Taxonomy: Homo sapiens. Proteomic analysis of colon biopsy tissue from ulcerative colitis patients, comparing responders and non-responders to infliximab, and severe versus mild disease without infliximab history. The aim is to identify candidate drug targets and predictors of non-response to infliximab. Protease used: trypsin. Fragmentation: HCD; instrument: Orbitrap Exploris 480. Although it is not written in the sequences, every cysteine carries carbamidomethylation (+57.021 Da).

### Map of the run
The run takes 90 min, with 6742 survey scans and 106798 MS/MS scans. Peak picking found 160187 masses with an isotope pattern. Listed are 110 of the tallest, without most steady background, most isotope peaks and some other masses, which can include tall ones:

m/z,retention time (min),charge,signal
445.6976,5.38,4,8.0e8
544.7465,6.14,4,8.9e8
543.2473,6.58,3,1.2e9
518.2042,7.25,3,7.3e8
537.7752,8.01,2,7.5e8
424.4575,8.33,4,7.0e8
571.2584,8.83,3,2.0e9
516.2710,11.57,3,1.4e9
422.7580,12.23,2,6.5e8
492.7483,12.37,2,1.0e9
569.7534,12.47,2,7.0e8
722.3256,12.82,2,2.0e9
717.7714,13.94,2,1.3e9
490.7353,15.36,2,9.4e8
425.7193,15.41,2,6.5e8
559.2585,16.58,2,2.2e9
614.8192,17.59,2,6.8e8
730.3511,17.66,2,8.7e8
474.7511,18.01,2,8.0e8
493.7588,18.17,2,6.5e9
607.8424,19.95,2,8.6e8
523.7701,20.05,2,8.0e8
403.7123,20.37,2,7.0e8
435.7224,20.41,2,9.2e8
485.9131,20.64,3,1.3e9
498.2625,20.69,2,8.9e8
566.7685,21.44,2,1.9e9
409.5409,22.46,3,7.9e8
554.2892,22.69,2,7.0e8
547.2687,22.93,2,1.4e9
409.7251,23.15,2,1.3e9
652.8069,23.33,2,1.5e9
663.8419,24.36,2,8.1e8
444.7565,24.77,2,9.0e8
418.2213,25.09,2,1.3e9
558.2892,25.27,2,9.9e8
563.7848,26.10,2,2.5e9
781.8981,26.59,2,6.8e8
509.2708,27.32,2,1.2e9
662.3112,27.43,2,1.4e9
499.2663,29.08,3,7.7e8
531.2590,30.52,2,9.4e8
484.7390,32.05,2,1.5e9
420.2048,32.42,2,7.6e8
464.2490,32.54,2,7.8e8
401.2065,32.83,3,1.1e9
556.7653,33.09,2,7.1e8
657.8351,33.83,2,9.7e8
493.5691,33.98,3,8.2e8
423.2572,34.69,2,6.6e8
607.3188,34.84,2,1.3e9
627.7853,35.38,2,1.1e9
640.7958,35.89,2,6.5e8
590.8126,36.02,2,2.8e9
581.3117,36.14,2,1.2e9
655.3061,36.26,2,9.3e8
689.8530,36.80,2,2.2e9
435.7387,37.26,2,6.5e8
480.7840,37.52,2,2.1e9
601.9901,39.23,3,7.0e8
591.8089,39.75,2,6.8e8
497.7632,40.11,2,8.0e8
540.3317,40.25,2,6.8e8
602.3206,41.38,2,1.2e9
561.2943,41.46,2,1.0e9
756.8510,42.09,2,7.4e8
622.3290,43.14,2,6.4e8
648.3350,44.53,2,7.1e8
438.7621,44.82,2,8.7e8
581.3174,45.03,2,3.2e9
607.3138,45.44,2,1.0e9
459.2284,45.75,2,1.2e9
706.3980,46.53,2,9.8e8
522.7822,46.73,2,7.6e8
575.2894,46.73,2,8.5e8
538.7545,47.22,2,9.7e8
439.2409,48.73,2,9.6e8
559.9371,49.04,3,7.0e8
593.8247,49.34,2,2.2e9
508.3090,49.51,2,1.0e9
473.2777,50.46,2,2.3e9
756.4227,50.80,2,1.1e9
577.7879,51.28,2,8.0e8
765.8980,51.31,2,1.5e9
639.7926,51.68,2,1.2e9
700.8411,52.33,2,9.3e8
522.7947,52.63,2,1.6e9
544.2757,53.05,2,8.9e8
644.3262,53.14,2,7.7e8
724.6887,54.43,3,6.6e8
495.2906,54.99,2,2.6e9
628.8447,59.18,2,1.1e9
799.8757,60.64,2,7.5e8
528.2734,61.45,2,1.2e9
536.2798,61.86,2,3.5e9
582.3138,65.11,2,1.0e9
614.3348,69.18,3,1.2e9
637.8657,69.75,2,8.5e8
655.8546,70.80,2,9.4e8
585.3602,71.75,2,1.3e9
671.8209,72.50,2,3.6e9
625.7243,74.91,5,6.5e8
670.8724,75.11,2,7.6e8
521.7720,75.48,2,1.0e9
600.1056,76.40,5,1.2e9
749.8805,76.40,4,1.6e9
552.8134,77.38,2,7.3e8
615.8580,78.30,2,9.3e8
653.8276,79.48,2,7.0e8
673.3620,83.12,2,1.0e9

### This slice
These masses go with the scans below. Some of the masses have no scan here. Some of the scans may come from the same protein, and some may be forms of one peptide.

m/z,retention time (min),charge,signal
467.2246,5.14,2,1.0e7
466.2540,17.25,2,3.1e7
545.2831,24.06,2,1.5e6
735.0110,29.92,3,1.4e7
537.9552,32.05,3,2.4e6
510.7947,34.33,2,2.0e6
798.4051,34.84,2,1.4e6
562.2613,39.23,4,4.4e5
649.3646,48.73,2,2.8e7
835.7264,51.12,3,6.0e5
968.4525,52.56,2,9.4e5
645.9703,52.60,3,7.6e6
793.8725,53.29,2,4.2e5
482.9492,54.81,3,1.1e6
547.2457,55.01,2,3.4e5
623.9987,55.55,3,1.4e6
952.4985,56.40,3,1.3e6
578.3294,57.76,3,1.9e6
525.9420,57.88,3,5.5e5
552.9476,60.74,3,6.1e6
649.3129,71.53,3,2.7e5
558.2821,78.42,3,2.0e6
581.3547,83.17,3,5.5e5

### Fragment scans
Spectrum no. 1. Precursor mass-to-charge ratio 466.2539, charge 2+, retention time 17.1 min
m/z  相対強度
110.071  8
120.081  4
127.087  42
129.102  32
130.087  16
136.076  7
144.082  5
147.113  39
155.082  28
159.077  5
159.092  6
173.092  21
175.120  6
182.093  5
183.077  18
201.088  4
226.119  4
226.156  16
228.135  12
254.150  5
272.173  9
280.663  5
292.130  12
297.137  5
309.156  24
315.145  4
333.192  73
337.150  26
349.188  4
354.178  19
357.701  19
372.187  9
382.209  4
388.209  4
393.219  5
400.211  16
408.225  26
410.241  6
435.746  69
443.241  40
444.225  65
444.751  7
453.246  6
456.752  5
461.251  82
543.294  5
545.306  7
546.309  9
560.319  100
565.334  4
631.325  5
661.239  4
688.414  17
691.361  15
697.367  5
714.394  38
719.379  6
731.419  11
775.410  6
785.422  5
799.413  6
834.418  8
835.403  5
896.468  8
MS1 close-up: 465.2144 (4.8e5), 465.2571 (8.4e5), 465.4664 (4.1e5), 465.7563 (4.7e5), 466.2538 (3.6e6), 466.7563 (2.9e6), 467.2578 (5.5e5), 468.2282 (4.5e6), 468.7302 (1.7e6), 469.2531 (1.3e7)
Candidate sequences:
#1 EAK[Carbamyl]VQWK (confidence 90%)
Source protein: Immunoglobulin kappa light chain (P0DOX7) (or a close relative)
Annotated peaks: 147.113 -> y1 | 333.192 -> y2 | 461.251 -> y3 | 560.319 -> y4 | 280.663 -> y4 2+ | 731.419 -> y5 | 201.088 -> b2 | 372.187 -> b3 | 129.102 -> y1-H2O | 130.087 -> y1-NH3 | 443.241 -> y3-H2O | 444.225 -> y3-NH3 | 543.294 -> y4-NH3 | 714.394 -> y5-NH3 | 357.701 -> y5-NH3 2+ | 393.219 -> y6-NH3 2+ | 183.077 -> b2-H2O | 354.178 -> b3-H2O | 453.246 -> b4-H2O | 173.092 -> a2 | 228.135 -> int. VQ | 315.145 -> int. QW | 159.092 -> immonium W

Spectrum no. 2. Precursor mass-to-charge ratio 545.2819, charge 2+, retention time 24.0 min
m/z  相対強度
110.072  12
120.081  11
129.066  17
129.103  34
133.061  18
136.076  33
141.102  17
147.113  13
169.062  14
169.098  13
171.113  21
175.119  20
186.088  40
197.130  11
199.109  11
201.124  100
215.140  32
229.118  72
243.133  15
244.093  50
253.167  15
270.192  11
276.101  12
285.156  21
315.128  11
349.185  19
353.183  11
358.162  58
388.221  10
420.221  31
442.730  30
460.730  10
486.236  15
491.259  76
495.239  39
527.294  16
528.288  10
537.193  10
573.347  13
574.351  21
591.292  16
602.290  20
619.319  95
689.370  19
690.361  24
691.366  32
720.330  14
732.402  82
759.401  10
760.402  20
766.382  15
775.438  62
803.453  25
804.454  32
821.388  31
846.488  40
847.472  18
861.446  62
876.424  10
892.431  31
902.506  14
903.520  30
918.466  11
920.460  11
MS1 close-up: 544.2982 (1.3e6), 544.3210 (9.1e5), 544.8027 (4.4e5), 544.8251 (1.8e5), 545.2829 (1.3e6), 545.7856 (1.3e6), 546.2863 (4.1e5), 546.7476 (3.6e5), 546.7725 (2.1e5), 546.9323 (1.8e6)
Candidate sequences:
#1 DLELQAASSR (confidence 99%)
Source protein: Protein unc-13 homolog D (UNC13D, Q70J99)
Annotated peaks: 175.119 -> y1 | 349.185 -> y3 | 420.221 -> y4 | 491.259 -> y5 | 619.319 -> y6 | 732.402 -> y7 | 861.446 -> y8 | 229.118 -> b2 | 358.162 -> b3 | 602.290 -> y6-NH3 | 201.124 -> a2

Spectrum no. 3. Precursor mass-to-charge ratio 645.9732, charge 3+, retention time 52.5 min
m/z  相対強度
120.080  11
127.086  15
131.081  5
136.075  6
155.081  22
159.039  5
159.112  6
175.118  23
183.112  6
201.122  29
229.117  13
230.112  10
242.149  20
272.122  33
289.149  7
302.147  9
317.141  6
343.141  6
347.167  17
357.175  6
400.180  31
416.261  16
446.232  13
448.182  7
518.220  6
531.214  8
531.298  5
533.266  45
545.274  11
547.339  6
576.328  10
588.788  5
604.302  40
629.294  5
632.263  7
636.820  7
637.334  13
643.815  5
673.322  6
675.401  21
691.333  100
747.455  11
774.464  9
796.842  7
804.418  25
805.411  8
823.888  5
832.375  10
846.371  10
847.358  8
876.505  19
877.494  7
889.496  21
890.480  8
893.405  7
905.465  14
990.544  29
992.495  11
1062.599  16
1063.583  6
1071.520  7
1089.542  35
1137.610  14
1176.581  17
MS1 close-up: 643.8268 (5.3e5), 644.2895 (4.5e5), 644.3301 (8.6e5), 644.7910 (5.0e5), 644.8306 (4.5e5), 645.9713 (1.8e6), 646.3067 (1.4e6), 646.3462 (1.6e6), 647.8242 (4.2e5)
Candidate sequences:
#1 [Carbamyl]-DIQMTQSPSTLSASVGDR (confidence 85%)
#2 something else (confidence 15%)
Source protein: Immunoglobulin kappa light chain (P0DOX7) (or a close relative)
Annotated peaks: 175.118 -> y1 | 347.167 -> y3 | 446.232 -> y4 | 533.266 -> y5 | 604.302 -> y6 | 691.333 -> y7 | 804.418 -> y8 | 905.465 -> y9 | 992.495 -> y10 | 1089.542 -> y11 | 545.274 -> y11 2+ | 1176.581 -> y12 | 588.788 -> y12 2+ | 159.039 -> b1 | 272.122 -> b2 | 400.180 -> b3 | 531.214 -> b4 | 632.263 -> b5 | 847.358 -> b7 | 673.322 -> y7-H2O | 643.815 -> y13-H2O 2+ | 823.888 -> y16-H2O 2+ | 183.112 -> int. LS-H2O | 201.122 -> int. LS | 230.112 -> int. TQ | 242.149 -> int. IQ | 317.141 -> int. TQS | 448.182 -> int. MTQS

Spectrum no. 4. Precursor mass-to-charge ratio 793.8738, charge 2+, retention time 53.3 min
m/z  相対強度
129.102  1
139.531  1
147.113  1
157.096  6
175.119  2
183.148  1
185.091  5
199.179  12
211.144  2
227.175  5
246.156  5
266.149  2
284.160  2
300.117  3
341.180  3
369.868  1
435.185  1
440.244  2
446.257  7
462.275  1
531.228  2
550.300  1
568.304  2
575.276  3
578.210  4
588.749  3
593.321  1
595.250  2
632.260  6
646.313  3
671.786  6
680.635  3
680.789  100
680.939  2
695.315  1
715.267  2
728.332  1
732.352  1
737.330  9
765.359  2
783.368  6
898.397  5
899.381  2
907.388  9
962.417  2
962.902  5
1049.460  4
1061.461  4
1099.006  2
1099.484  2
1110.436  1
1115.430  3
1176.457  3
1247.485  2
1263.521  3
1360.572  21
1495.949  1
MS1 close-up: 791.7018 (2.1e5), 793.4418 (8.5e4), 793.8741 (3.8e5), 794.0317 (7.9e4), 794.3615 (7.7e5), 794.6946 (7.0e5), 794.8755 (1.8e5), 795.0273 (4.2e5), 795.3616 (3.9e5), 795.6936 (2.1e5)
Candidate sequences:
#1 ILPSDYDHAEAEAR (confidence 99%)
Source protein: Calumenin (CALU, O43852)
Annotated peaks: 175.119 -> y1 | 246.156 -> y2 | 575.276 -> y5 | 646.313 -> y6 | 783.368 -> y7 | 898.397 -> y8 | 1061.461 -> y9 | 531.228 -> y9 2+ | 588.749 -> y10 2+ | 1263.521 -> y11 | 632.260 -> y11 2+ | 1360.572 -> y12 | 680.789 -> y12 2+ | 737.330 -> y13 2+ | 227.175 -> b2 | 765.359 -> y7-H2O | 671.786 -> y12-H2O 2+ | 728.332 -> y13-H2O 2+ | 199.179 -> a2 | 157.096 -> int. PS-CO | 183.148 -> int. LP-CO | 185.091 -> int. PS | 211.144 -> int. LP | 300.117 -> int. PSD | 578.210 -> int. PSDYD | 715.267 -> int. PSDYDH

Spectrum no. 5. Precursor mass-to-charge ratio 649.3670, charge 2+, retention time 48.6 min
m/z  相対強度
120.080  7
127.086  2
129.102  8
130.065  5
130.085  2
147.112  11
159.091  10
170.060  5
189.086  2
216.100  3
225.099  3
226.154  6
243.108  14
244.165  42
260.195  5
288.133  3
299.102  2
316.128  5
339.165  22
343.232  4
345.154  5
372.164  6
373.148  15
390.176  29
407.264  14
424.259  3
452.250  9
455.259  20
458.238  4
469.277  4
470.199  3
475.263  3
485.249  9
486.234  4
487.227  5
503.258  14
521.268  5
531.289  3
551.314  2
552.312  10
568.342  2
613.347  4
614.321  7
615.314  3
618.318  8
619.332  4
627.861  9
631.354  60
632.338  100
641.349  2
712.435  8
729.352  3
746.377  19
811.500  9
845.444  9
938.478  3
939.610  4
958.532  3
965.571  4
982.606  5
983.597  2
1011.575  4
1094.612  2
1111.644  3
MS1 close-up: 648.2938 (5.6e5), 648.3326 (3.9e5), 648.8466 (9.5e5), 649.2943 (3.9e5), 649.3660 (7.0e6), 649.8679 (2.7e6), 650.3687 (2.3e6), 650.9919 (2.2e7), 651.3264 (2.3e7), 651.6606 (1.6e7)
Candidate sequences:
#1 WEK[Carbamyl]VQQLVPK (confidence 90%)
Source protein: Alpha-actinin-4 (ACTN4, O43707)
Annotated peaks: 147.112 -> y1 | 244.165 -> y2 | 343.232 -> y3 | 712.435 -> y6 | 811.500 -> y7 | 982.606 -> y8 | 1111.644 -> y9 | 316.128 -> b2 | 487.227 -> b3 | 129.102 -> y1-H2O | 130.085 -> y1-NH3 | 226.154 -> y2-H2O | 965.571 -> y8-NH3 | 1094.612 -> y9-NH3 | 470.199 -> b3-NH3 | 288.133 -> a2 | 159.091 -> immonium W

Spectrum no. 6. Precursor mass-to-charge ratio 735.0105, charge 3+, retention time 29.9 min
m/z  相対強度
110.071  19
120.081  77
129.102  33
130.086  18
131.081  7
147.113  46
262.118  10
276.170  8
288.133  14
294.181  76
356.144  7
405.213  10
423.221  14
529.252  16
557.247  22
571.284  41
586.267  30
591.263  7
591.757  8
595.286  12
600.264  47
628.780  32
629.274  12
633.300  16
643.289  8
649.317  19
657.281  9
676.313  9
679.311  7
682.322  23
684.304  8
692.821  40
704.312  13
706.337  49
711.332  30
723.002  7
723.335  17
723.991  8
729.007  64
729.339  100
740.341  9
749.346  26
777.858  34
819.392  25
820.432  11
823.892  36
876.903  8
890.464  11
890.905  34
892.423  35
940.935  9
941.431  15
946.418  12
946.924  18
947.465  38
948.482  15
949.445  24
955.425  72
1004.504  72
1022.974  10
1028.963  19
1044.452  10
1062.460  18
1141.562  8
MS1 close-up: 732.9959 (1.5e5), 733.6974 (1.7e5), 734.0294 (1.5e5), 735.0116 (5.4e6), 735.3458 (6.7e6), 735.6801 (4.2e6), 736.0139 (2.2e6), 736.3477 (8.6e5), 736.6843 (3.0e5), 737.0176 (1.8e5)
Candidate sequences:
#1 ASFNHFDKDHGGALGPEEFK (confidence 99%)
Source protein: Alpha-actinin-4 (ACTN4, O43707)
Annotated peaks: 147.113 -> y1 | 294.181 -> y2 | 423.221 -> y3 | 649.317 -> y5 | 706.337 -> y6 | 890.464 -> y8 | 1004.504 -> y10 | 1141.562 -> y11 | 571.284 -> y11 2+ | 823.892 -> y15 2+ | 892.423 -> y16 2+ | 949.445 -> y17 2+ | 633.300 -> y17 3+ | 1022.974 -> y18 2+ | 682.322 -> y18 3+ | 711.332 -> y19 3+ | 557.247 -> b5 | 704.312 -> b6 | 1062.460 -> b9 | 600.264 -> b10 2+ | 628.780 -> b11 2+ | 657.281 -> b12 2+ | 749.346 -> b14 2+ | 777.858 -> b15 2+ | 890.905 -> b17 2+ | 955.425 -> b18 2+ | 1028.963 -> b19 2+ | 129.102 -> y1-H2O | 130.086 -> y1-NH3 | 276.170 -> y2-H2O | 405.213 -> y3-H2O | 940.935 -> y17-NH3 2+ | 288.133 -> b3-H2O | 1044.452 -> b9-H2O | 591.263 -> b10-H2O 2+ | 591.757 -> b10-NH3 2+ | 740.341 -> b14-H2O 2+ | 946.418 -> b18-H2O 2+ | 131.081 -> a2 | 529.252 -> a5 | 729.007 -> precursor-H2O 3+ | 729.339 -> precursor-NH3 3+ | 262.118 -> int. FN | 356.144 -> int. PEE | 110.071 -> immonium H | 120.081 -> immonium F | 941.431 -> y17-NH3 2+ isotope | 946.924 -> b18-H2O 2+ isotope

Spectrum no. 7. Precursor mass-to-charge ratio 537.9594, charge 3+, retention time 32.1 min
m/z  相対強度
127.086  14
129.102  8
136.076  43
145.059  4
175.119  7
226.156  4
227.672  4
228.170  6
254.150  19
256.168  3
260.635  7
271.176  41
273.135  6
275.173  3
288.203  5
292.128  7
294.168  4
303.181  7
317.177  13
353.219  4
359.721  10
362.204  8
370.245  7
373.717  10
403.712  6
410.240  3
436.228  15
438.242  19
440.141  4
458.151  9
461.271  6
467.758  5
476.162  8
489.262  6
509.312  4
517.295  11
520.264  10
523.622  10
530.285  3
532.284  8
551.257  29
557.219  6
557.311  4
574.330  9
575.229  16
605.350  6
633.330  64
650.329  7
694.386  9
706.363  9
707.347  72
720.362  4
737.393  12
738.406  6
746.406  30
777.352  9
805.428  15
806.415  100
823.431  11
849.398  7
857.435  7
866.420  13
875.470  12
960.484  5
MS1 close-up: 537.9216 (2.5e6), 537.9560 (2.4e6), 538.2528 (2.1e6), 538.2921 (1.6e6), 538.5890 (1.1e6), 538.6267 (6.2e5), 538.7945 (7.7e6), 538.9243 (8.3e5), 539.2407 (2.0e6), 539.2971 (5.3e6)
Candidate sequences:
#1 HRPELIEYDK[Carbamyl]LR (confidence 90%)
Source protein: Alpha-actinin-4 (ACTN4, O43707)
Annotated peaks: 175.119 -> y1 | 288.203 -> y2 | 574.330 -> y4 | 737.393 -> y5 | 294.168 -> b2 | 520.264 -> b4 | 260.635 -> b4 2+ | 317.177 -> b5 2+ | 373.717 -> b6 2+ | 875.470 -> b7 | 438.242 -> b7 2+ | 271.176 -> y2-NH3 | 557.311 -> y4-NH3 | 720.362 -> y5-NH3 | 849.398 -> y6-NH3 | 532.284 -> precursor-NH3 3+ | 136.076 -> immonium Y

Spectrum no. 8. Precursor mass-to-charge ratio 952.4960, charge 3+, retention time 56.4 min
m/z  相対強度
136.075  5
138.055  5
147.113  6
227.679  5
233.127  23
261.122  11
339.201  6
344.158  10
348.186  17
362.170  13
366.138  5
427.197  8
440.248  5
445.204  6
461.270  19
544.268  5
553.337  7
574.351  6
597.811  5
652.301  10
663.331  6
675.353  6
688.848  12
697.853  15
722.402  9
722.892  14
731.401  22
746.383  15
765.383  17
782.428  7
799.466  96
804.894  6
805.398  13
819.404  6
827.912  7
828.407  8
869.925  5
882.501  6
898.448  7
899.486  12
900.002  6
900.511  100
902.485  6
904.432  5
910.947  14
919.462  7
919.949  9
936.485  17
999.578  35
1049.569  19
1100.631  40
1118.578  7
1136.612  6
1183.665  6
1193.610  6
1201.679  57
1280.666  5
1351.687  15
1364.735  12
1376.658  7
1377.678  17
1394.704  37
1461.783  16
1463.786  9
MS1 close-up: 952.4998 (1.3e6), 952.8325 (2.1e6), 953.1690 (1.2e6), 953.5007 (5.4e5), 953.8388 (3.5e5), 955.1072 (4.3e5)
Candidate sequences:
#1 IAESNHIK[Carbamyl]LSGSNPYTTVTPQIINSK (confidence 90%)
Source protein: Alpha-actinin-4 (ACTN4, O43707)
Annotated peaks: 147.113 -> y1 | 348.186 -> y3 | 461.270 -> y4 | 574.351 -> y5 | 799.466 -> y7 | 900.511 -> y8 | 999.578 -> y9 | 1100.631 -> y10 | 1201.679 -> y11 | 1364.735 -> y12 | 1461.783 -> y13 | 731.401 -> y13 2+ | 652.301 -> b6 | 765.383 -> b7 | 936.485 -> b8 | 1049.569 -> b9 | 1136.612 -> b10 | 1193.610 -> b11 | 1280.666 -> b12 | 1394.704 -> b13 | 697.853 -> b13 2+ | 746.383 -> b14 2+ | 827.912 -> b15 2+ | 782.428 -> y7-NH3 | 882.501 -> y8-H2O | 1183.665 -> y11-H2O | 722.402 -> y13-H2O 2+ | 722.892 -> y13-NH3 2+ | 919.462 -> b8-NH3 | 1118.578 -> b10-H2O | 1377.678 -> b13-NH3 | 688.848 -> b13-H2O 2+ | 819.404 -> b15-NH3 2+ | 869.925 -> b16-NH3 2+ | 919.949 -> b17-H2O 2+ | 233.127 -> int. PY-CO | 261.122 -> int. PY | 339.201 -> int. PQI | 344.158 -> int. PYT-H2O | 362.170 -> int. PYT | 440.248 -> int. TPQI | 663.331 -> int. PYTTVT | 136.075 -> immonium Y | 828.407 -> b15 2+ isotope

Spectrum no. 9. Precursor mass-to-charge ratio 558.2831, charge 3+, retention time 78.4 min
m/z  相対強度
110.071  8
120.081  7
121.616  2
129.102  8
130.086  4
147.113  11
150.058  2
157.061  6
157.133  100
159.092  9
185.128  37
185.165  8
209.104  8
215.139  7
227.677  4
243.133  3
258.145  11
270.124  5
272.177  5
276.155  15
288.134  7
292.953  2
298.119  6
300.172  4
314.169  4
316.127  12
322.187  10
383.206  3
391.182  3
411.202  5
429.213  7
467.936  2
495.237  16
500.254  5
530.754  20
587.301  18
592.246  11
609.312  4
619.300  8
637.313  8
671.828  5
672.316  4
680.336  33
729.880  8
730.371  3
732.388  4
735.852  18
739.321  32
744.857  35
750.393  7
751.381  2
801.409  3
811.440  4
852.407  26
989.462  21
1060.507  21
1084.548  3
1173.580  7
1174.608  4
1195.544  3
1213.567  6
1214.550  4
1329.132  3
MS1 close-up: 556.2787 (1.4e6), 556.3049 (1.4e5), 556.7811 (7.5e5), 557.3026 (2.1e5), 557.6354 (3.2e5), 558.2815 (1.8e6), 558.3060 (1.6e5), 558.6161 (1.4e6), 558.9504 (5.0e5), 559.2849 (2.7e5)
Candidate sequences:
#1 ALEWLAHIFSNDEK (confidence 99%)
Source protein: Immunoglobulin heavy variable 2-26 (IGHV2-26, A0A0B4J1V2)
Annotated peaks: 147.113 -> y1 | 276.155 -> y2 | 391.182 -> y3 | 592.246 -> y5 | 739.321 -> y6 | 852.407 -> y7 | 989.462 -> y8 | 495.237 -> y8 2+ | 1060.507 -> y9 | 530.754 -> y9 2+ | 1173.580 -> y10 | 587.301 -> y10 2+ | 680.336 -> y11 2+ | 744.857 -> y12 2+ | 801.409 -> y13 2+ | 185.128 -> b2 | 314.169 -> b3 | 500.254 -> b4 | 129.102 -> y1-H2O | 130.086 -> y1-NH3 | 258.145 -> y2-H2O | 671.828 -> y11-NH3 2+ | 735.852 -> y12-H2O 2+ | 157.133 -> a2 | 209.104 -> int. AH | 215.139 -> int. LE-CO | 243.133 -> int. LE | 272.177 -> int. WL-CO | 288.134 -> int. EW-CO | 298.119 -> int. EW-H2O | 300.172 -> int. WL | 316.127 -> int. EW | 322.187 -> int. LAH | 411.202 -> int. LEW-H2O | 429.213 -> int. LEW | 110.071 -> immonium H | 120.081 -> immonium F | 159.092 -> immonium W

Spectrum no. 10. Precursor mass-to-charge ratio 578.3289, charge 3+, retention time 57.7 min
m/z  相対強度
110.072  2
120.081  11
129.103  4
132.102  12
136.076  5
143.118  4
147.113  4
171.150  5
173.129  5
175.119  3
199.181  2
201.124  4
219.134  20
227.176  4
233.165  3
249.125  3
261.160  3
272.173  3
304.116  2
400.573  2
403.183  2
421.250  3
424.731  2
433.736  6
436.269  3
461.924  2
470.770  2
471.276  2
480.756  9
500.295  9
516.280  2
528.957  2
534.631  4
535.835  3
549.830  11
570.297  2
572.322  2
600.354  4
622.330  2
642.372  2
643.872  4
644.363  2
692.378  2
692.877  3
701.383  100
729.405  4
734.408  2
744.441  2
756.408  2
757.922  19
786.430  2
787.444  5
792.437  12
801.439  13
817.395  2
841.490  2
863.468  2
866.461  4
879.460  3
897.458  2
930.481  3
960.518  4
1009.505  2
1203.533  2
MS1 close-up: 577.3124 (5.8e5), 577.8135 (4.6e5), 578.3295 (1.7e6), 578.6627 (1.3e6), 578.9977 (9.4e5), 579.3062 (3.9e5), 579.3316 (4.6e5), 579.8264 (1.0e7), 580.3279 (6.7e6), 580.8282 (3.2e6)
Candidate sequences:
#1 RRPPGPPLQVTSDLSL (confidence 99%)
Source protein: Isoform 2 of Formin-like protein 1 (FMNL1, O95466-2)
Annotated peaks: 132.102 -> y1 | 219.134 -> y2 | 436.269 -> b8 2+ | 500.295 -> b9 2+ | 549.830 -> b10 2+ | 600.354 -> b11 2+ | 643.872 -> b12 2+ | 701.383 -> b13 2+ | 757.922 -> b14 2+ | 801.439 -> b15 2+ | 201.124 -> y2-H2O | 644.363 -> b6-NH3 | 692.378 -> b13-H2O 2+ | 692.877 -> b13-NH3 2+ | 792.437 -> b15-H2O 2+ | 572.322 -> precursor-H2O 3+ | 304.116 -> int. TSD | 403.183 -> int. VTSD

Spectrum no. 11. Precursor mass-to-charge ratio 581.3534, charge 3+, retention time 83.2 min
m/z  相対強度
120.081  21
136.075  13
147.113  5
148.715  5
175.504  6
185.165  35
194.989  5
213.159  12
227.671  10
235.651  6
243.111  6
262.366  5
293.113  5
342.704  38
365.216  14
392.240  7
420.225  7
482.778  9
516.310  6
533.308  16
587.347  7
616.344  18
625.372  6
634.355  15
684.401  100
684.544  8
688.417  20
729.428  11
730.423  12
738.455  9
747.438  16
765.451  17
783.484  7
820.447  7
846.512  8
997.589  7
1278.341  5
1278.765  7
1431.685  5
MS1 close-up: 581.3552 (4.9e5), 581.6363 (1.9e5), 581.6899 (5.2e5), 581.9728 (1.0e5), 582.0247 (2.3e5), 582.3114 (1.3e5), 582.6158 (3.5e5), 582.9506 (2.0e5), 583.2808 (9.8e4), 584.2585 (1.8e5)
Candidate sequences:
#1 VIPGPPALTLVPAELVR (confidence 99%)
Source protein: Macrophage colony-stimulating factor 1 receptor (CSF1R, P07333)
Annotated peaks: 516.310 -> y4 | 587.347 -> y5 | 684.401 -> y6 | 342.704 -> y6 2+ | 783.484 -> y7 | 392.240 -> y7 2+ | 997.589 -> y9 | 1278.765 -> y12 | 688.417 -> y13 2+ | 765.451 -> y15 2+ | 213.159 -> b2 | 846.512 -> b9 | 185.165 -> a2 | 365.216 -> int. IPGP | 420.225 -> int. PGPPA | 533.308 -> int. PGPPAL

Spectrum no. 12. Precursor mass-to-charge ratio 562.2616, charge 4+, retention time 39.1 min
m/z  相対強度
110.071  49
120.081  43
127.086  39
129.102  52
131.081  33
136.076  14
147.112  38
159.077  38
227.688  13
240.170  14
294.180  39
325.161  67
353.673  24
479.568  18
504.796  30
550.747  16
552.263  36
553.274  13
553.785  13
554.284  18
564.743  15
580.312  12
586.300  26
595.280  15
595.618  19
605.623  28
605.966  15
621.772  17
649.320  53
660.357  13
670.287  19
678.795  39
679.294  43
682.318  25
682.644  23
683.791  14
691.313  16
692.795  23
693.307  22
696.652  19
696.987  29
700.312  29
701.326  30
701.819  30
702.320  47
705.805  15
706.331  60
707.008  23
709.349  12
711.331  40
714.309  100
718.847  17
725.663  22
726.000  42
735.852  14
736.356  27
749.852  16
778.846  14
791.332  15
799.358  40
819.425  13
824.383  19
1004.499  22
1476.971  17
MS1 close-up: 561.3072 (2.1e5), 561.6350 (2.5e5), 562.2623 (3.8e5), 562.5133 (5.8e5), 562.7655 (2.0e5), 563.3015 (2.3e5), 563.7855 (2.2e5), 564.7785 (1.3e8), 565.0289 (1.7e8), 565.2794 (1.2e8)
Against scan 6, the neutral mass is about 43.01 Da heavier. Recurring here: that scan's y1, y2, y5, y6 and y10. Shifted by that mass, divided by the ion's charge: scan 6's b10 2+ to 621.772, b12 2+ to 678.795, b15 2+ to 799.358, y18 3+ to 696.652, y19 3+ to 725.663.
Candidate sequences:
#1 ASFNHFDK[Carbamyl]DHGGALGPEEFK (confidence 75%)
#2 something else (confidence 25%)
Source protein: Alpha-actinin-4 (ACTN4, O43707), if the peptide is right
Annotated peaks: 147.112 -> y1 | 294.180 -> y2 | 552.263 -> y4 | 649.320 -> y5 | 325.161 -> y5 2+ | 706.331 -> y6 | 353.673 -> y6 2+ | 819.425 -> y7 | 1004.499 -> y10 | 696.652 -> y18 3+ | 725.663 -> y19 3+ | 159.077 -> b2 | 621.772 -> b10 2+ | 678.795 -> b12 2+ | 714.309 -> b13 2+ | 799.358 -> b15 2+ | 129.102 -> y1-H2O | 670.287 -> b12-NH3 2+ | 705.805 -> b13-NH3 2+ | 131.081 -> a2 | 110.071 -> immonium H | 120.081 -> immonium F | 679.294 -> b12 2+ isotope | 696.987 -> y18 3+ isotope | 726.000 -> y19 3+ isotope

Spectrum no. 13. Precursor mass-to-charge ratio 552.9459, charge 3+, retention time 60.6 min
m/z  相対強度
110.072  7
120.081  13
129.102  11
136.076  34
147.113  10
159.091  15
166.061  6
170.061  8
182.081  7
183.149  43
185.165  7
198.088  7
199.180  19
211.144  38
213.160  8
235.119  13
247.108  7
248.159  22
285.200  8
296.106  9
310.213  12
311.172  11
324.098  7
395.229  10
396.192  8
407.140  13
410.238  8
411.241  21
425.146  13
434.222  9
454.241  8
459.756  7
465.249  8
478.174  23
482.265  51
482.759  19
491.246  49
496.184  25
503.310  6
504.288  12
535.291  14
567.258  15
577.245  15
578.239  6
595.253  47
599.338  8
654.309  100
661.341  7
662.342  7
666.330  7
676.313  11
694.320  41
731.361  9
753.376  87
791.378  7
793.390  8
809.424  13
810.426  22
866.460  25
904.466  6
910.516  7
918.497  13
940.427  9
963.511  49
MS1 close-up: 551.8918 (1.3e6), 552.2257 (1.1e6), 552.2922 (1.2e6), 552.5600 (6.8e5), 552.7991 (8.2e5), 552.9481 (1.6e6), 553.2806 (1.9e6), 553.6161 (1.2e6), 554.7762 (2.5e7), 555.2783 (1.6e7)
Candidate sequences:
#1 CYTAVVPLVYGGETK (confidence 99%)
Source protein: Immunoglobulin J chain (JCHAIN, P01591)
Annotated peaks: 147.113 -> y1 | 248.159 -> y2 | 434.222 -> y4 | 491.246 -> y5 | 654.309 -> y6 | 753.376 -> y7 | 866.460 -> y8 | 963.511 -> y9 | 482.265 -> y9 2+ | 324.098 -> b2 | 425.146 -> b3 | 496.184 -> b4 | 595.253 -> b5 | 694.320 -> b6 | 791.378 -> b7 | 904.466 -> b8 | 129.102 -> y1-H2O | 407.140 -> b3-H2O | 478.174 -> b4-H2O | 577.245 -> b5-H2O | 676.313 -> b6-H2O | 296.106 -> a2 | 567.258 -> a5 | 666.330 -> a6 | 183.149 -> int. PL-CO | 185.165 -> int. LV-CO | 211.144 -> int. PL | 213.160 -> int. LV | 310.213 -> int. VPL | 136.076 -> immonium Y

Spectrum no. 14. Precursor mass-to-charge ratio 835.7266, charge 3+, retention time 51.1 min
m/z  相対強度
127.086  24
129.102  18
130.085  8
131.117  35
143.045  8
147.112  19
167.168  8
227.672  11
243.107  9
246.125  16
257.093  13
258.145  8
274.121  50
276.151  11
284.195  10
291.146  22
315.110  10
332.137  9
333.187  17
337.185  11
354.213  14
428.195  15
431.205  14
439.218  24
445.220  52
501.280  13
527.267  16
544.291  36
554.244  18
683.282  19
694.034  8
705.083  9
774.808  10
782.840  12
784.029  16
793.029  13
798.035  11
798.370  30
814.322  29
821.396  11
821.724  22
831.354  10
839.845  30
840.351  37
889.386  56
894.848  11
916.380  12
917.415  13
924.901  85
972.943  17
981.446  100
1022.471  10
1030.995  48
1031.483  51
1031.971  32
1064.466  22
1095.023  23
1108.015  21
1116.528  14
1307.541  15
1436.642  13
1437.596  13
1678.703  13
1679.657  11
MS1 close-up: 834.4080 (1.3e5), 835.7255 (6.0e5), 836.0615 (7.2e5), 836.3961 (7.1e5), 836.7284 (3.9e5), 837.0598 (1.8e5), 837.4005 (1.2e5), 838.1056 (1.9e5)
Candidate sequences:
#1 ICK[Carbamyl]VLAVNQENEHLMEDYEK (confidence 90%)
Source protein: Alpha-actinin-4 (ACTN4, O43707)
Annotated peaks: 147.112 -> y1 | 276.151 -> y2 | 439.218 -> y3 | 554.244 -> y4 | 683.282 -> y5 | 814.322 -> y6 | 1064.466 -> y8 | 1307.541 -> y10 | 782.840 -> y12 2+ | 1678.703 -> y13 | 839.845 -> y13 2+ | 889.386 -> y14 2+ | 924.901 -> y15 2+ | 981.446 -> y16 2+ | 1030.995 -> y17 2+ | 1116.528 -> y18 2+ | 798.035 -> y19 3+ | 274.121 -> b2 | 445.220 -> b3 | 544.291 -> b4 | 129.102 -> y1-H2O | 130.085 -> y1-NH3 | 258.145 -> y2-H2O | 831.354 -> y13-NH3 2+ | 916.380 -> y15-NH3 2+ | 972.943 -> y16-NH3 2+ | 1022.471 -> y17-NH3 2+ | 1108.015 -> y18-NH3 2+ | 428.195 -> b3-NH3 | 527.267 -> b4-NH3 | 246.125 -> a2 | 243.107 -> int. NQ | 284.195 -> int. VLA | 332.137 -> int. CK[Carbamyl] | 431.205 -> int. CK[Carbamyl]V | 798.370 -> y19 3+ isotope | 840.351 -> y13 2+ isotope

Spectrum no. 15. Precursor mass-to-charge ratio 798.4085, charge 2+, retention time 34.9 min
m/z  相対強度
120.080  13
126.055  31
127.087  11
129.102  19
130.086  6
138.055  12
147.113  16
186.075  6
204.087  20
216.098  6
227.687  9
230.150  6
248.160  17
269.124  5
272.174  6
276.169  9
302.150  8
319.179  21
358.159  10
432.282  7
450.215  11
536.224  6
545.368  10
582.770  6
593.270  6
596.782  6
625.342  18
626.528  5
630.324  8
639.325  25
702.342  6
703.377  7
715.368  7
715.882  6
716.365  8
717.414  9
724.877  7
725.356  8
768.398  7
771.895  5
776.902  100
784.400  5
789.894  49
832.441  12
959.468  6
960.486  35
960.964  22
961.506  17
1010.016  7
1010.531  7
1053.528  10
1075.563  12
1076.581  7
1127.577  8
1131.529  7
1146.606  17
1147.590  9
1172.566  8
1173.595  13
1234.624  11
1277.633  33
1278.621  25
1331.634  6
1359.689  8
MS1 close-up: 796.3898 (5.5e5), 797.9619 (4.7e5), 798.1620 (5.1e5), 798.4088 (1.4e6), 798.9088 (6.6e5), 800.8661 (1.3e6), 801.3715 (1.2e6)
Candidate sequences:
#1 FK[Carbamyl]MADKDGDLIATK (confidence 80%)
#2 [Carbamyl]-FKMADKDGDLIATK (confidence 10%)
Source protein: Calumenin (CALU, O43852)
Annotated peaks for the first candidate: 147.113 -> y1 | 248.160 -> y2 | 432.282 -> y4 | 545.368 -> y5 | 717.414 -> y7 | 832.441 -> y8 | 1075.563 -> y10 | 1146.606 -> y11 | 724.877 -> y13 2+ | 319.179 -> b2 | 450.215 -> b3 | 582.770 -> b10 2+ | 1277.633 -> b11 | 725.356 -> b13 2+ | 129.102 -> y1-H2O | 130.086 -> y1-NH3 | 230.150 -> y2-H2O | 630.324 -> y12-H2O 2+ | 302.150 -> b2-NH3 | 1331.634 -> b12-NH3 | 789.894 -> precursor-NH3 2+ | 120.080 -> immonium F

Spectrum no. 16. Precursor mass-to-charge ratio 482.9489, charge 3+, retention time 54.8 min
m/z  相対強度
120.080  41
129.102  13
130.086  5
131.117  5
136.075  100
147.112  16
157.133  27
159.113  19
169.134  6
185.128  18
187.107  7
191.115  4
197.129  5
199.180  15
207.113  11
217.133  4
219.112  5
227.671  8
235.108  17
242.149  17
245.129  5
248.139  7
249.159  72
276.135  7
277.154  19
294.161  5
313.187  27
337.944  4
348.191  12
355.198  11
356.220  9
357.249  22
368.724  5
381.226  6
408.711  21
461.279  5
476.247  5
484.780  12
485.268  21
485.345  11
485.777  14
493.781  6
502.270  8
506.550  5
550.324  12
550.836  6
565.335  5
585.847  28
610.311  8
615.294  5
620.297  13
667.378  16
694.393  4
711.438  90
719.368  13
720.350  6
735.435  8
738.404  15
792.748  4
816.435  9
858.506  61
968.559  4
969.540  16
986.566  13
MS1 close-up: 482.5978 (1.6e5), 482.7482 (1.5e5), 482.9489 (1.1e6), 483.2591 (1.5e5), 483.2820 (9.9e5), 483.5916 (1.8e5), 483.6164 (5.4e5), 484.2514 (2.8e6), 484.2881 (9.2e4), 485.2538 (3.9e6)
Candidate sequences:
#1 LYALQFPEKPLK (confidence 99%)
Source protein: Galactose-3-O-sulfotransferase 2 (GAL3ST2, Q9H3Q3)
Annotated peaks: 147.112 -> y1 | 357.249 -> y3 | 485.345 -> y4 | 711.438 -> y6 | 356.220 -> y6 2+ | 858.506 -> y7 | 986.566 -> y8 | 493.781 -> y8 2+ | 550.324 -> y9 2+ | 585.847 -> y10 2+ | 667.378 -> y11 2+ | 277.154 -> b2 | 348.191 -> b3 | 461.279 -> b4 | 129.102 -> y1-H2O | 130.086 -> y1-NH3 | 968.559 -> y8-H2O | 969.540 -> y8-NH3 | 484.780 -> y8-H2O 2+ | 485.268 -> y8-NH3 2+ | 816.435 -> b7-NH3 | 249.159 -> a2 | 157.133 -> int. AL-CO | 185.128 -> int. AL | 207.113 -> int. YA-CO | 217.133 -> int. FP-CO | 235.108 -> int. YA | 242.149 -> int. LQ | 245.129 -> int. FP | 248.139 -> int. QF-CO | 276.135 -> int. QF | 313.187 -> int. ALQ | 355.198 -> int. PEK | 476.247 -> int. YALQ | 565.335 -> int. PEKPL | 120.080 -> immonium F | 136.075 -> immonium Y

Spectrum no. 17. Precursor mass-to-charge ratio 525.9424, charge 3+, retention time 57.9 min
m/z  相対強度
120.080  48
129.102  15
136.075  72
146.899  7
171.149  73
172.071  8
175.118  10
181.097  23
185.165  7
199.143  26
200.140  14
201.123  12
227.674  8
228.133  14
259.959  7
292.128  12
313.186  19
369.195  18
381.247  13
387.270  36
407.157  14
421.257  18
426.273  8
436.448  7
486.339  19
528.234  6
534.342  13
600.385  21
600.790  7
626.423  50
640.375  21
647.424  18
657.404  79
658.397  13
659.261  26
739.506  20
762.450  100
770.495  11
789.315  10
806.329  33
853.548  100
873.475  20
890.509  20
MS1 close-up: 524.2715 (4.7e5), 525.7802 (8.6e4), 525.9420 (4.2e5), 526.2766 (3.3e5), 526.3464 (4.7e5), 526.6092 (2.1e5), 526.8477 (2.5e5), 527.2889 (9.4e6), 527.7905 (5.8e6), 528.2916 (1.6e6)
Candidate sequences:
#1 DKGQDDFLGNVVLR (confidence 99%)
Source protein: Protein unc-13 homolog D (UNC13D, Q70J99)
Annotated peaks: 175.118 -> y1 | 387.270 -> y3 | 486.339 -> y4 | 600.385 -> y5 | 657.404 -> y6 | 659.261 -> b6 | 806.329 -> b7 | 640.375 -> y6-NH3 | 313.186 -> int. NVV | 426.273 -> int. NVVL | 120.080 -> immonium F

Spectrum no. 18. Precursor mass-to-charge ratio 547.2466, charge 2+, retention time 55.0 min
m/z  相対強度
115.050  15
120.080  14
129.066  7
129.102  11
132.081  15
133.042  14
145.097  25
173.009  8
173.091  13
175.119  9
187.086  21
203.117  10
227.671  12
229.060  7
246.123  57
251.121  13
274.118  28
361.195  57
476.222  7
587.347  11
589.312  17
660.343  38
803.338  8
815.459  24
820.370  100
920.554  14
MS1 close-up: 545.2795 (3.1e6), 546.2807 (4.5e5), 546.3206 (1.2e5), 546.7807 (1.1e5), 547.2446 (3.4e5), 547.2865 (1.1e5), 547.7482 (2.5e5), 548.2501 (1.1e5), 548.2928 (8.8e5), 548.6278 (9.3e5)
Candidate sequences:
#1 SWCALDWR (confidence 99%)
Source protein: Galactose-3-O-sulfotransferase 2 (GAL3ST2, Q9H3Q3)
Annotated peaks: 175.119 -> y1 | 361.195 -> y2 | 476.222 -> y3 | 589.312 -> y4 | 660.343 -> y5 | 820.370 -> y6 | 274.118 -> b2 | 803.338 -> y6-NH3 | 246.123 -> a2 | 133.042 -> immonium C(cam)

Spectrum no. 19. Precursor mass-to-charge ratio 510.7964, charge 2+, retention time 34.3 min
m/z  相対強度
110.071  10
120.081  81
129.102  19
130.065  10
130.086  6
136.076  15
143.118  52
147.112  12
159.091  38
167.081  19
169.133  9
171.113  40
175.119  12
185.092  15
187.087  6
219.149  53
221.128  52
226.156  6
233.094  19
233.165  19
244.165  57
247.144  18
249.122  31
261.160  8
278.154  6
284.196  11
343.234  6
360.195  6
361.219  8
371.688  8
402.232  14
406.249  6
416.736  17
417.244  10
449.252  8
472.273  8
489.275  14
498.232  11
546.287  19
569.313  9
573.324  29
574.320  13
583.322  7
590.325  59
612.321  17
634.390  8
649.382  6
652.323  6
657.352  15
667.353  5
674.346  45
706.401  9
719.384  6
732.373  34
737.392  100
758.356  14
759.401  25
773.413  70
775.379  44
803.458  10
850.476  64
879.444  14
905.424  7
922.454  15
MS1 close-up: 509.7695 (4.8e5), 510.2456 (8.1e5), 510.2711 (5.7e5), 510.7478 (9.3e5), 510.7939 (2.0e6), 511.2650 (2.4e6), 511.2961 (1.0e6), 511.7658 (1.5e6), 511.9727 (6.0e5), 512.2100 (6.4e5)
Candidate sequences:
#1 AVIFTQVSR (confidence 99%)
Source protein: Integrin alpha-X (ITGAX, P20702) (or a close relative)
Annotated peaks: 175.119 -> y1 | 361.219 -> y3 | 489.275 -> y4 | 590.325 -> y5 | 737.392 -> y6 | 850.476 -> y7 | 171.113 -> b2 | 284.196 -> b3 | 719.384 -> y6-H2O | 360.195 -> y6-H2O 2+ | 416.736 -> y7-H2O 2+ | 143.118 -> a2 | 120.081 -> immonium F
Probably co-isolated: EMWTEVPK/2 at m/z 510.24, with 147.112 -> y1 | 244.165 -> y2 | 343.234 -> y3 | 472.273 -> y4 | 573.324 -> y5 | 759.401 -> y6

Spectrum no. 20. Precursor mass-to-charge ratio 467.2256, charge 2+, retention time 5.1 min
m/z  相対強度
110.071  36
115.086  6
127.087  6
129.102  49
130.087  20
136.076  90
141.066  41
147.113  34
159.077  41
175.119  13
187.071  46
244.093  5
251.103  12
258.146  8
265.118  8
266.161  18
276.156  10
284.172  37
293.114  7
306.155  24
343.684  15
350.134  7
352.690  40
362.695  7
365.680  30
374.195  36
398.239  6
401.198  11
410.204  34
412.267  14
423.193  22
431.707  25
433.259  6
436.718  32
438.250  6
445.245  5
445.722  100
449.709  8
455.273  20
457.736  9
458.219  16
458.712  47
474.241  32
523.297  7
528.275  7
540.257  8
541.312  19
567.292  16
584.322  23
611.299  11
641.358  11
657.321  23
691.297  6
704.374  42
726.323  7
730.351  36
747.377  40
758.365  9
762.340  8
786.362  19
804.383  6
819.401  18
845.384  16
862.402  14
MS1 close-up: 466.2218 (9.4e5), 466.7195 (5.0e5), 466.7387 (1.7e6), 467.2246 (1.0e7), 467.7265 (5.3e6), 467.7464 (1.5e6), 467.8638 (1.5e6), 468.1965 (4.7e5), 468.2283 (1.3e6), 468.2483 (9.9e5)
Candidate sequences:
#1 ADYEK[Carbamyl]HK (confidence 85%)
#2 something else (confidence 15%)
Source protein: Immunoglobulin kappa light chain (P0DOX7) (or a close relative)
Annotated peaks: 147.113 -> y1 | 284.172 -> y2 | 455.273 -> y3 | 584.322 -> y4 | 747.377 -> y5 | 374.195 -> y5 2+ | 862.402 -> y6 | 431.707 -> y6 2+ | 187.071 -> b2 | 350.134 -> b3 | 129.102 -> y1-H2O | 130.087 -> y1-NH3 | 266.161 -> y2-H2O | 438.250 -> y3-NH3 | 567.292 -> y4-NH3 | 730.351 -> y5-NH3 | 365.680 -> y5-NH3 2+ | 845.384 -> y6-NH3 | 423.193 -> y6-NH3 2+ | 159.077 -> a2 | 458.219 -> precursor-H2O 2+ | 458.712 -> precursor-NH3 2+ | 265.118 -> int. YE-CO | 293.114 -> int. YE | 110.071 -> immonium H | 136.076 -> immonium Y

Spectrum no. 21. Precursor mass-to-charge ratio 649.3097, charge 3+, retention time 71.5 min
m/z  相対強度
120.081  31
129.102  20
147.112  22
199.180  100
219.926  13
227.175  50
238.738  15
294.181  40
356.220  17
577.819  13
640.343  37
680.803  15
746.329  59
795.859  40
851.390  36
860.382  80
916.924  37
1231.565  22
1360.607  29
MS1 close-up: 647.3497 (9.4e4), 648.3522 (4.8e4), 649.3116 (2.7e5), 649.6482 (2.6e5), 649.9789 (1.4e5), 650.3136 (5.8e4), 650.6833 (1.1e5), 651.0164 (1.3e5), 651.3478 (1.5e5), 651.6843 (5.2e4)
Candidate sequences:
#1 LLEVMEGMDKETFEFK (confidence 99%)
Source protein: E3 ubiquitin-protein ligase HECTD3 (HECTD3, Q5T447)
Annotated peaks: 147.112 -> y1 | 294.181 -> y2 | 1231.565 -> y10 | 1360.607 -> y11 | 680.803 -> y11 2+ | 746.329 -> y12 2+ | 795.859 -> y13 2+ | 860.382 -> y14 2+ | 916.924 -> y15 2+ | 227.175 -> b2 | 356.220 -> b3 | 129.102 -> y1-H2O | 199.180 -> a2 | 120.081 -> immonium F

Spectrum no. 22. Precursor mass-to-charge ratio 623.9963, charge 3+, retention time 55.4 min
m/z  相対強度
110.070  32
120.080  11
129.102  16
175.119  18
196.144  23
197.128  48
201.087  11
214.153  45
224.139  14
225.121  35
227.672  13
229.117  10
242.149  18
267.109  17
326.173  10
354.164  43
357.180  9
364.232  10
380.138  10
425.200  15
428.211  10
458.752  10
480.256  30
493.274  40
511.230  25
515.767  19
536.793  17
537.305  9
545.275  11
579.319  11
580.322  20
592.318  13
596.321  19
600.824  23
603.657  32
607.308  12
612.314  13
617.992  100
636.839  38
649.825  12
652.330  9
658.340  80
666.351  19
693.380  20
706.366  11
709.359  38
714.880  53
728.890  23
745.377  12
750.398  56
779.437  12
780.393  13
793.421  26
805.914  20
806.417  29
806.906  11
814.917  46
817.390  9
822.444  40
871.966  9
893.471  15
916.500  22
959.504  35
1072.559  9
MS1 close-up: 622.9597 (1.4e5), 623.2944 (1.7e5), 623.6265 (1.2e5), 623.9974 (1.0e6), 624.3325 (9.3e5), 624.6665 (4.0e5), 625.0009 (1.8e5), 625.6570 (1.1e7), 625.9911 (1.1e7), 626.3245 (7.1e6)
Candidate sequences:
#1 QLEAIDQLHLEYAK[Carbamyl]R (confidence 75%)
#2 something else (confidence 25%)
Source protein: Alpha-actinin-4 (ACTN4, O43707), if the peptide is right
Annotated peaks: 175.119 -> y1 | 580.322 -> y4 | 709.359 -> y5 | 822.444 -> y6 | 959.504 -> y7 | 480.256 -> y7 2+ | 536.793 -> y8 2+ | 600.824 -> y9 2+ | 658.340 -> y10 2+ | 714.880 -> y11 2+ | 750.398 -> y12 2+ | 814.917 -> y13 2+ | 242.149 -> b2 | 592.318 -> y9-NH3 2+ | 649.825 -> y10-NH3 2+ | 706.366 -> y11-NH3 2+ | 805.914 -> y13-H2O 2+ | 806.417 -> y13-NH3 2+ | 224.139 -> b2-H2O | 225.121 -> b2-NH3 | 354.164 -> b3-NH3 | 425.200 -> b4-NH3 | 537.305 -> b5-H2O | 652.330 -> b6-H2O | 780.393 -> b7-H2O | 893.471 -> b8-H2O | 515.767 -> b9-H2O 2+ | 636.839 -> b11-H2O 2+ | 214.153 -> a2 | 617.992 -> precursor-H2O 3+ | 201.087 -> int. EA | 229.117 -> int. ID | 364.232 -> int. LHL | 428.211 -> int. AIDQ | 493.274 -> int. LHLE | 110.070 -> immonium H

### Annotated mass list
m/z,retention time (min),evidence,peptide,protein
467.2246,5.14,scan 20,ADYEK[Carbamyl]HK,Immunoglobulin kappa light chain (P0DOX7) (or a close relative)
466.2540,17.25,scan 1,EAK[Carbamyl]VQWK,Immunoglobulin kappa light chain (P0DOX7) (or a close relative)
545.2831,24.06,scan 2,DLELQAASSR,UNC13D
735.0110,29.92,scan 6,ASFNHFDKDHGGALGPEEFK,ACTN4
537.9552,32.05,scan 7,HRPELIEYDK[Carbamyl]LR,ACTN4
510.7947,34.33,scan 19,AVIFTQVSR,ITGAX (or a close relative)
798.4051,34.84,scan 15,FK[Carbamyl]MADKDGDLIATK (site uncertain),CALU
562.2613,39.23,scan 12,ASFNHFDK[Carbamyl]DHGGALGPEEFK (uncertain),"ACTN4, if the peptide is right"
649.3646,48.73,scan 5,WEK[Carbamyl]VQQLVPK,ACTN4
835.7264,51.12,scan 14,ICK[Carbamyl]VLAVNQENEHLMEDYEK,ACTN4
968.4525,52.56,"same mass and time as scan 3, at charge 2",[Carbamyl]-DIQMTQSPSTLSASVGDR,Immunoglobulin kappa light chain (P0DOX7) (or a close relative)
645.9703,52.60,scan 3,[Carbamyl]-DIQMTQSPSTLSASVGDR,Immunoglobulin kappa light chain (P0DOX7) (or a close relative)
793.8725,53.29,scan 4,ILPSDYDHAEAEAR,CALU
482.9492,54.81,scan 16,LYALQFPEKPLK,GAL3ST2
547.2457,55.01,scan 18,SWCALDWR,GAL3ST2
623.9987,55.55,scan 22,QLEAIDQLHLEYAK[Carbamyl]R (uncertain),"ACTN4, if the peptide is right"
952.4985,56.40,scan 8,IAESNHIK[Carbamyl]LSGSNPYTTVTPQIINSK,ACTN4
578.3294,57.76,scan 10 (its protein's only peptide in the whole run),RRPPGPPLQVTSDLSL,FMNL1 (rests on one peptide)
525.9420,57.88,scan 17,DKGQDDFLGNVVLR,UNC13D
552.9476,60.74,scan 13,CYTAVVPLVYGGETK,JCHAIN
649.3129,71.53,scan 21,LLEVMEGMDKETFEFK,HECTD3
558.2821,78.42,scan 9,ALEWLAHIFSNDEK,IGHV2-26
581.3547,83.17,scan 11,VIPGPPALTLVPAELVR,CSF1R

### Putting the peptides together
- Scans 1, 3 and 20: 3 peptides of Immunoglobulin kappa light chain (P0DOX7). These scans cover residues 1-18, 143-149 and 184-190 of its 214 residues. Each could also come from a close relative.
- Scans 2 and 17: 2 peptides of Protein unc-13 homolog D (UNC13D, Q70J99). These scans cover residues 236-249 and 880-889 of its 1090 residues.
- Scans 4 and 15: 2 peptides of Calumenin (CALU, O43852). These scans cover residues 160-173 and 258-271 of its 315 residues.
- Scans 5, 6, 7, 8 and 14: 5 peptides of Alpha-actinin-4 (ACTN4, O43707). These scans cover residues 205-216, 281-300, 597-632 and 772-791 of its 911 residues. Scans 12 and 22 may belong here too.
- Scans 16 and 18: 2 peptides of Galactose-3-O-sulfotransferase 2 (GAL3ST2, Q9H3Q3). These scans cover residues 274-281 and 380-391 of its 398 residues.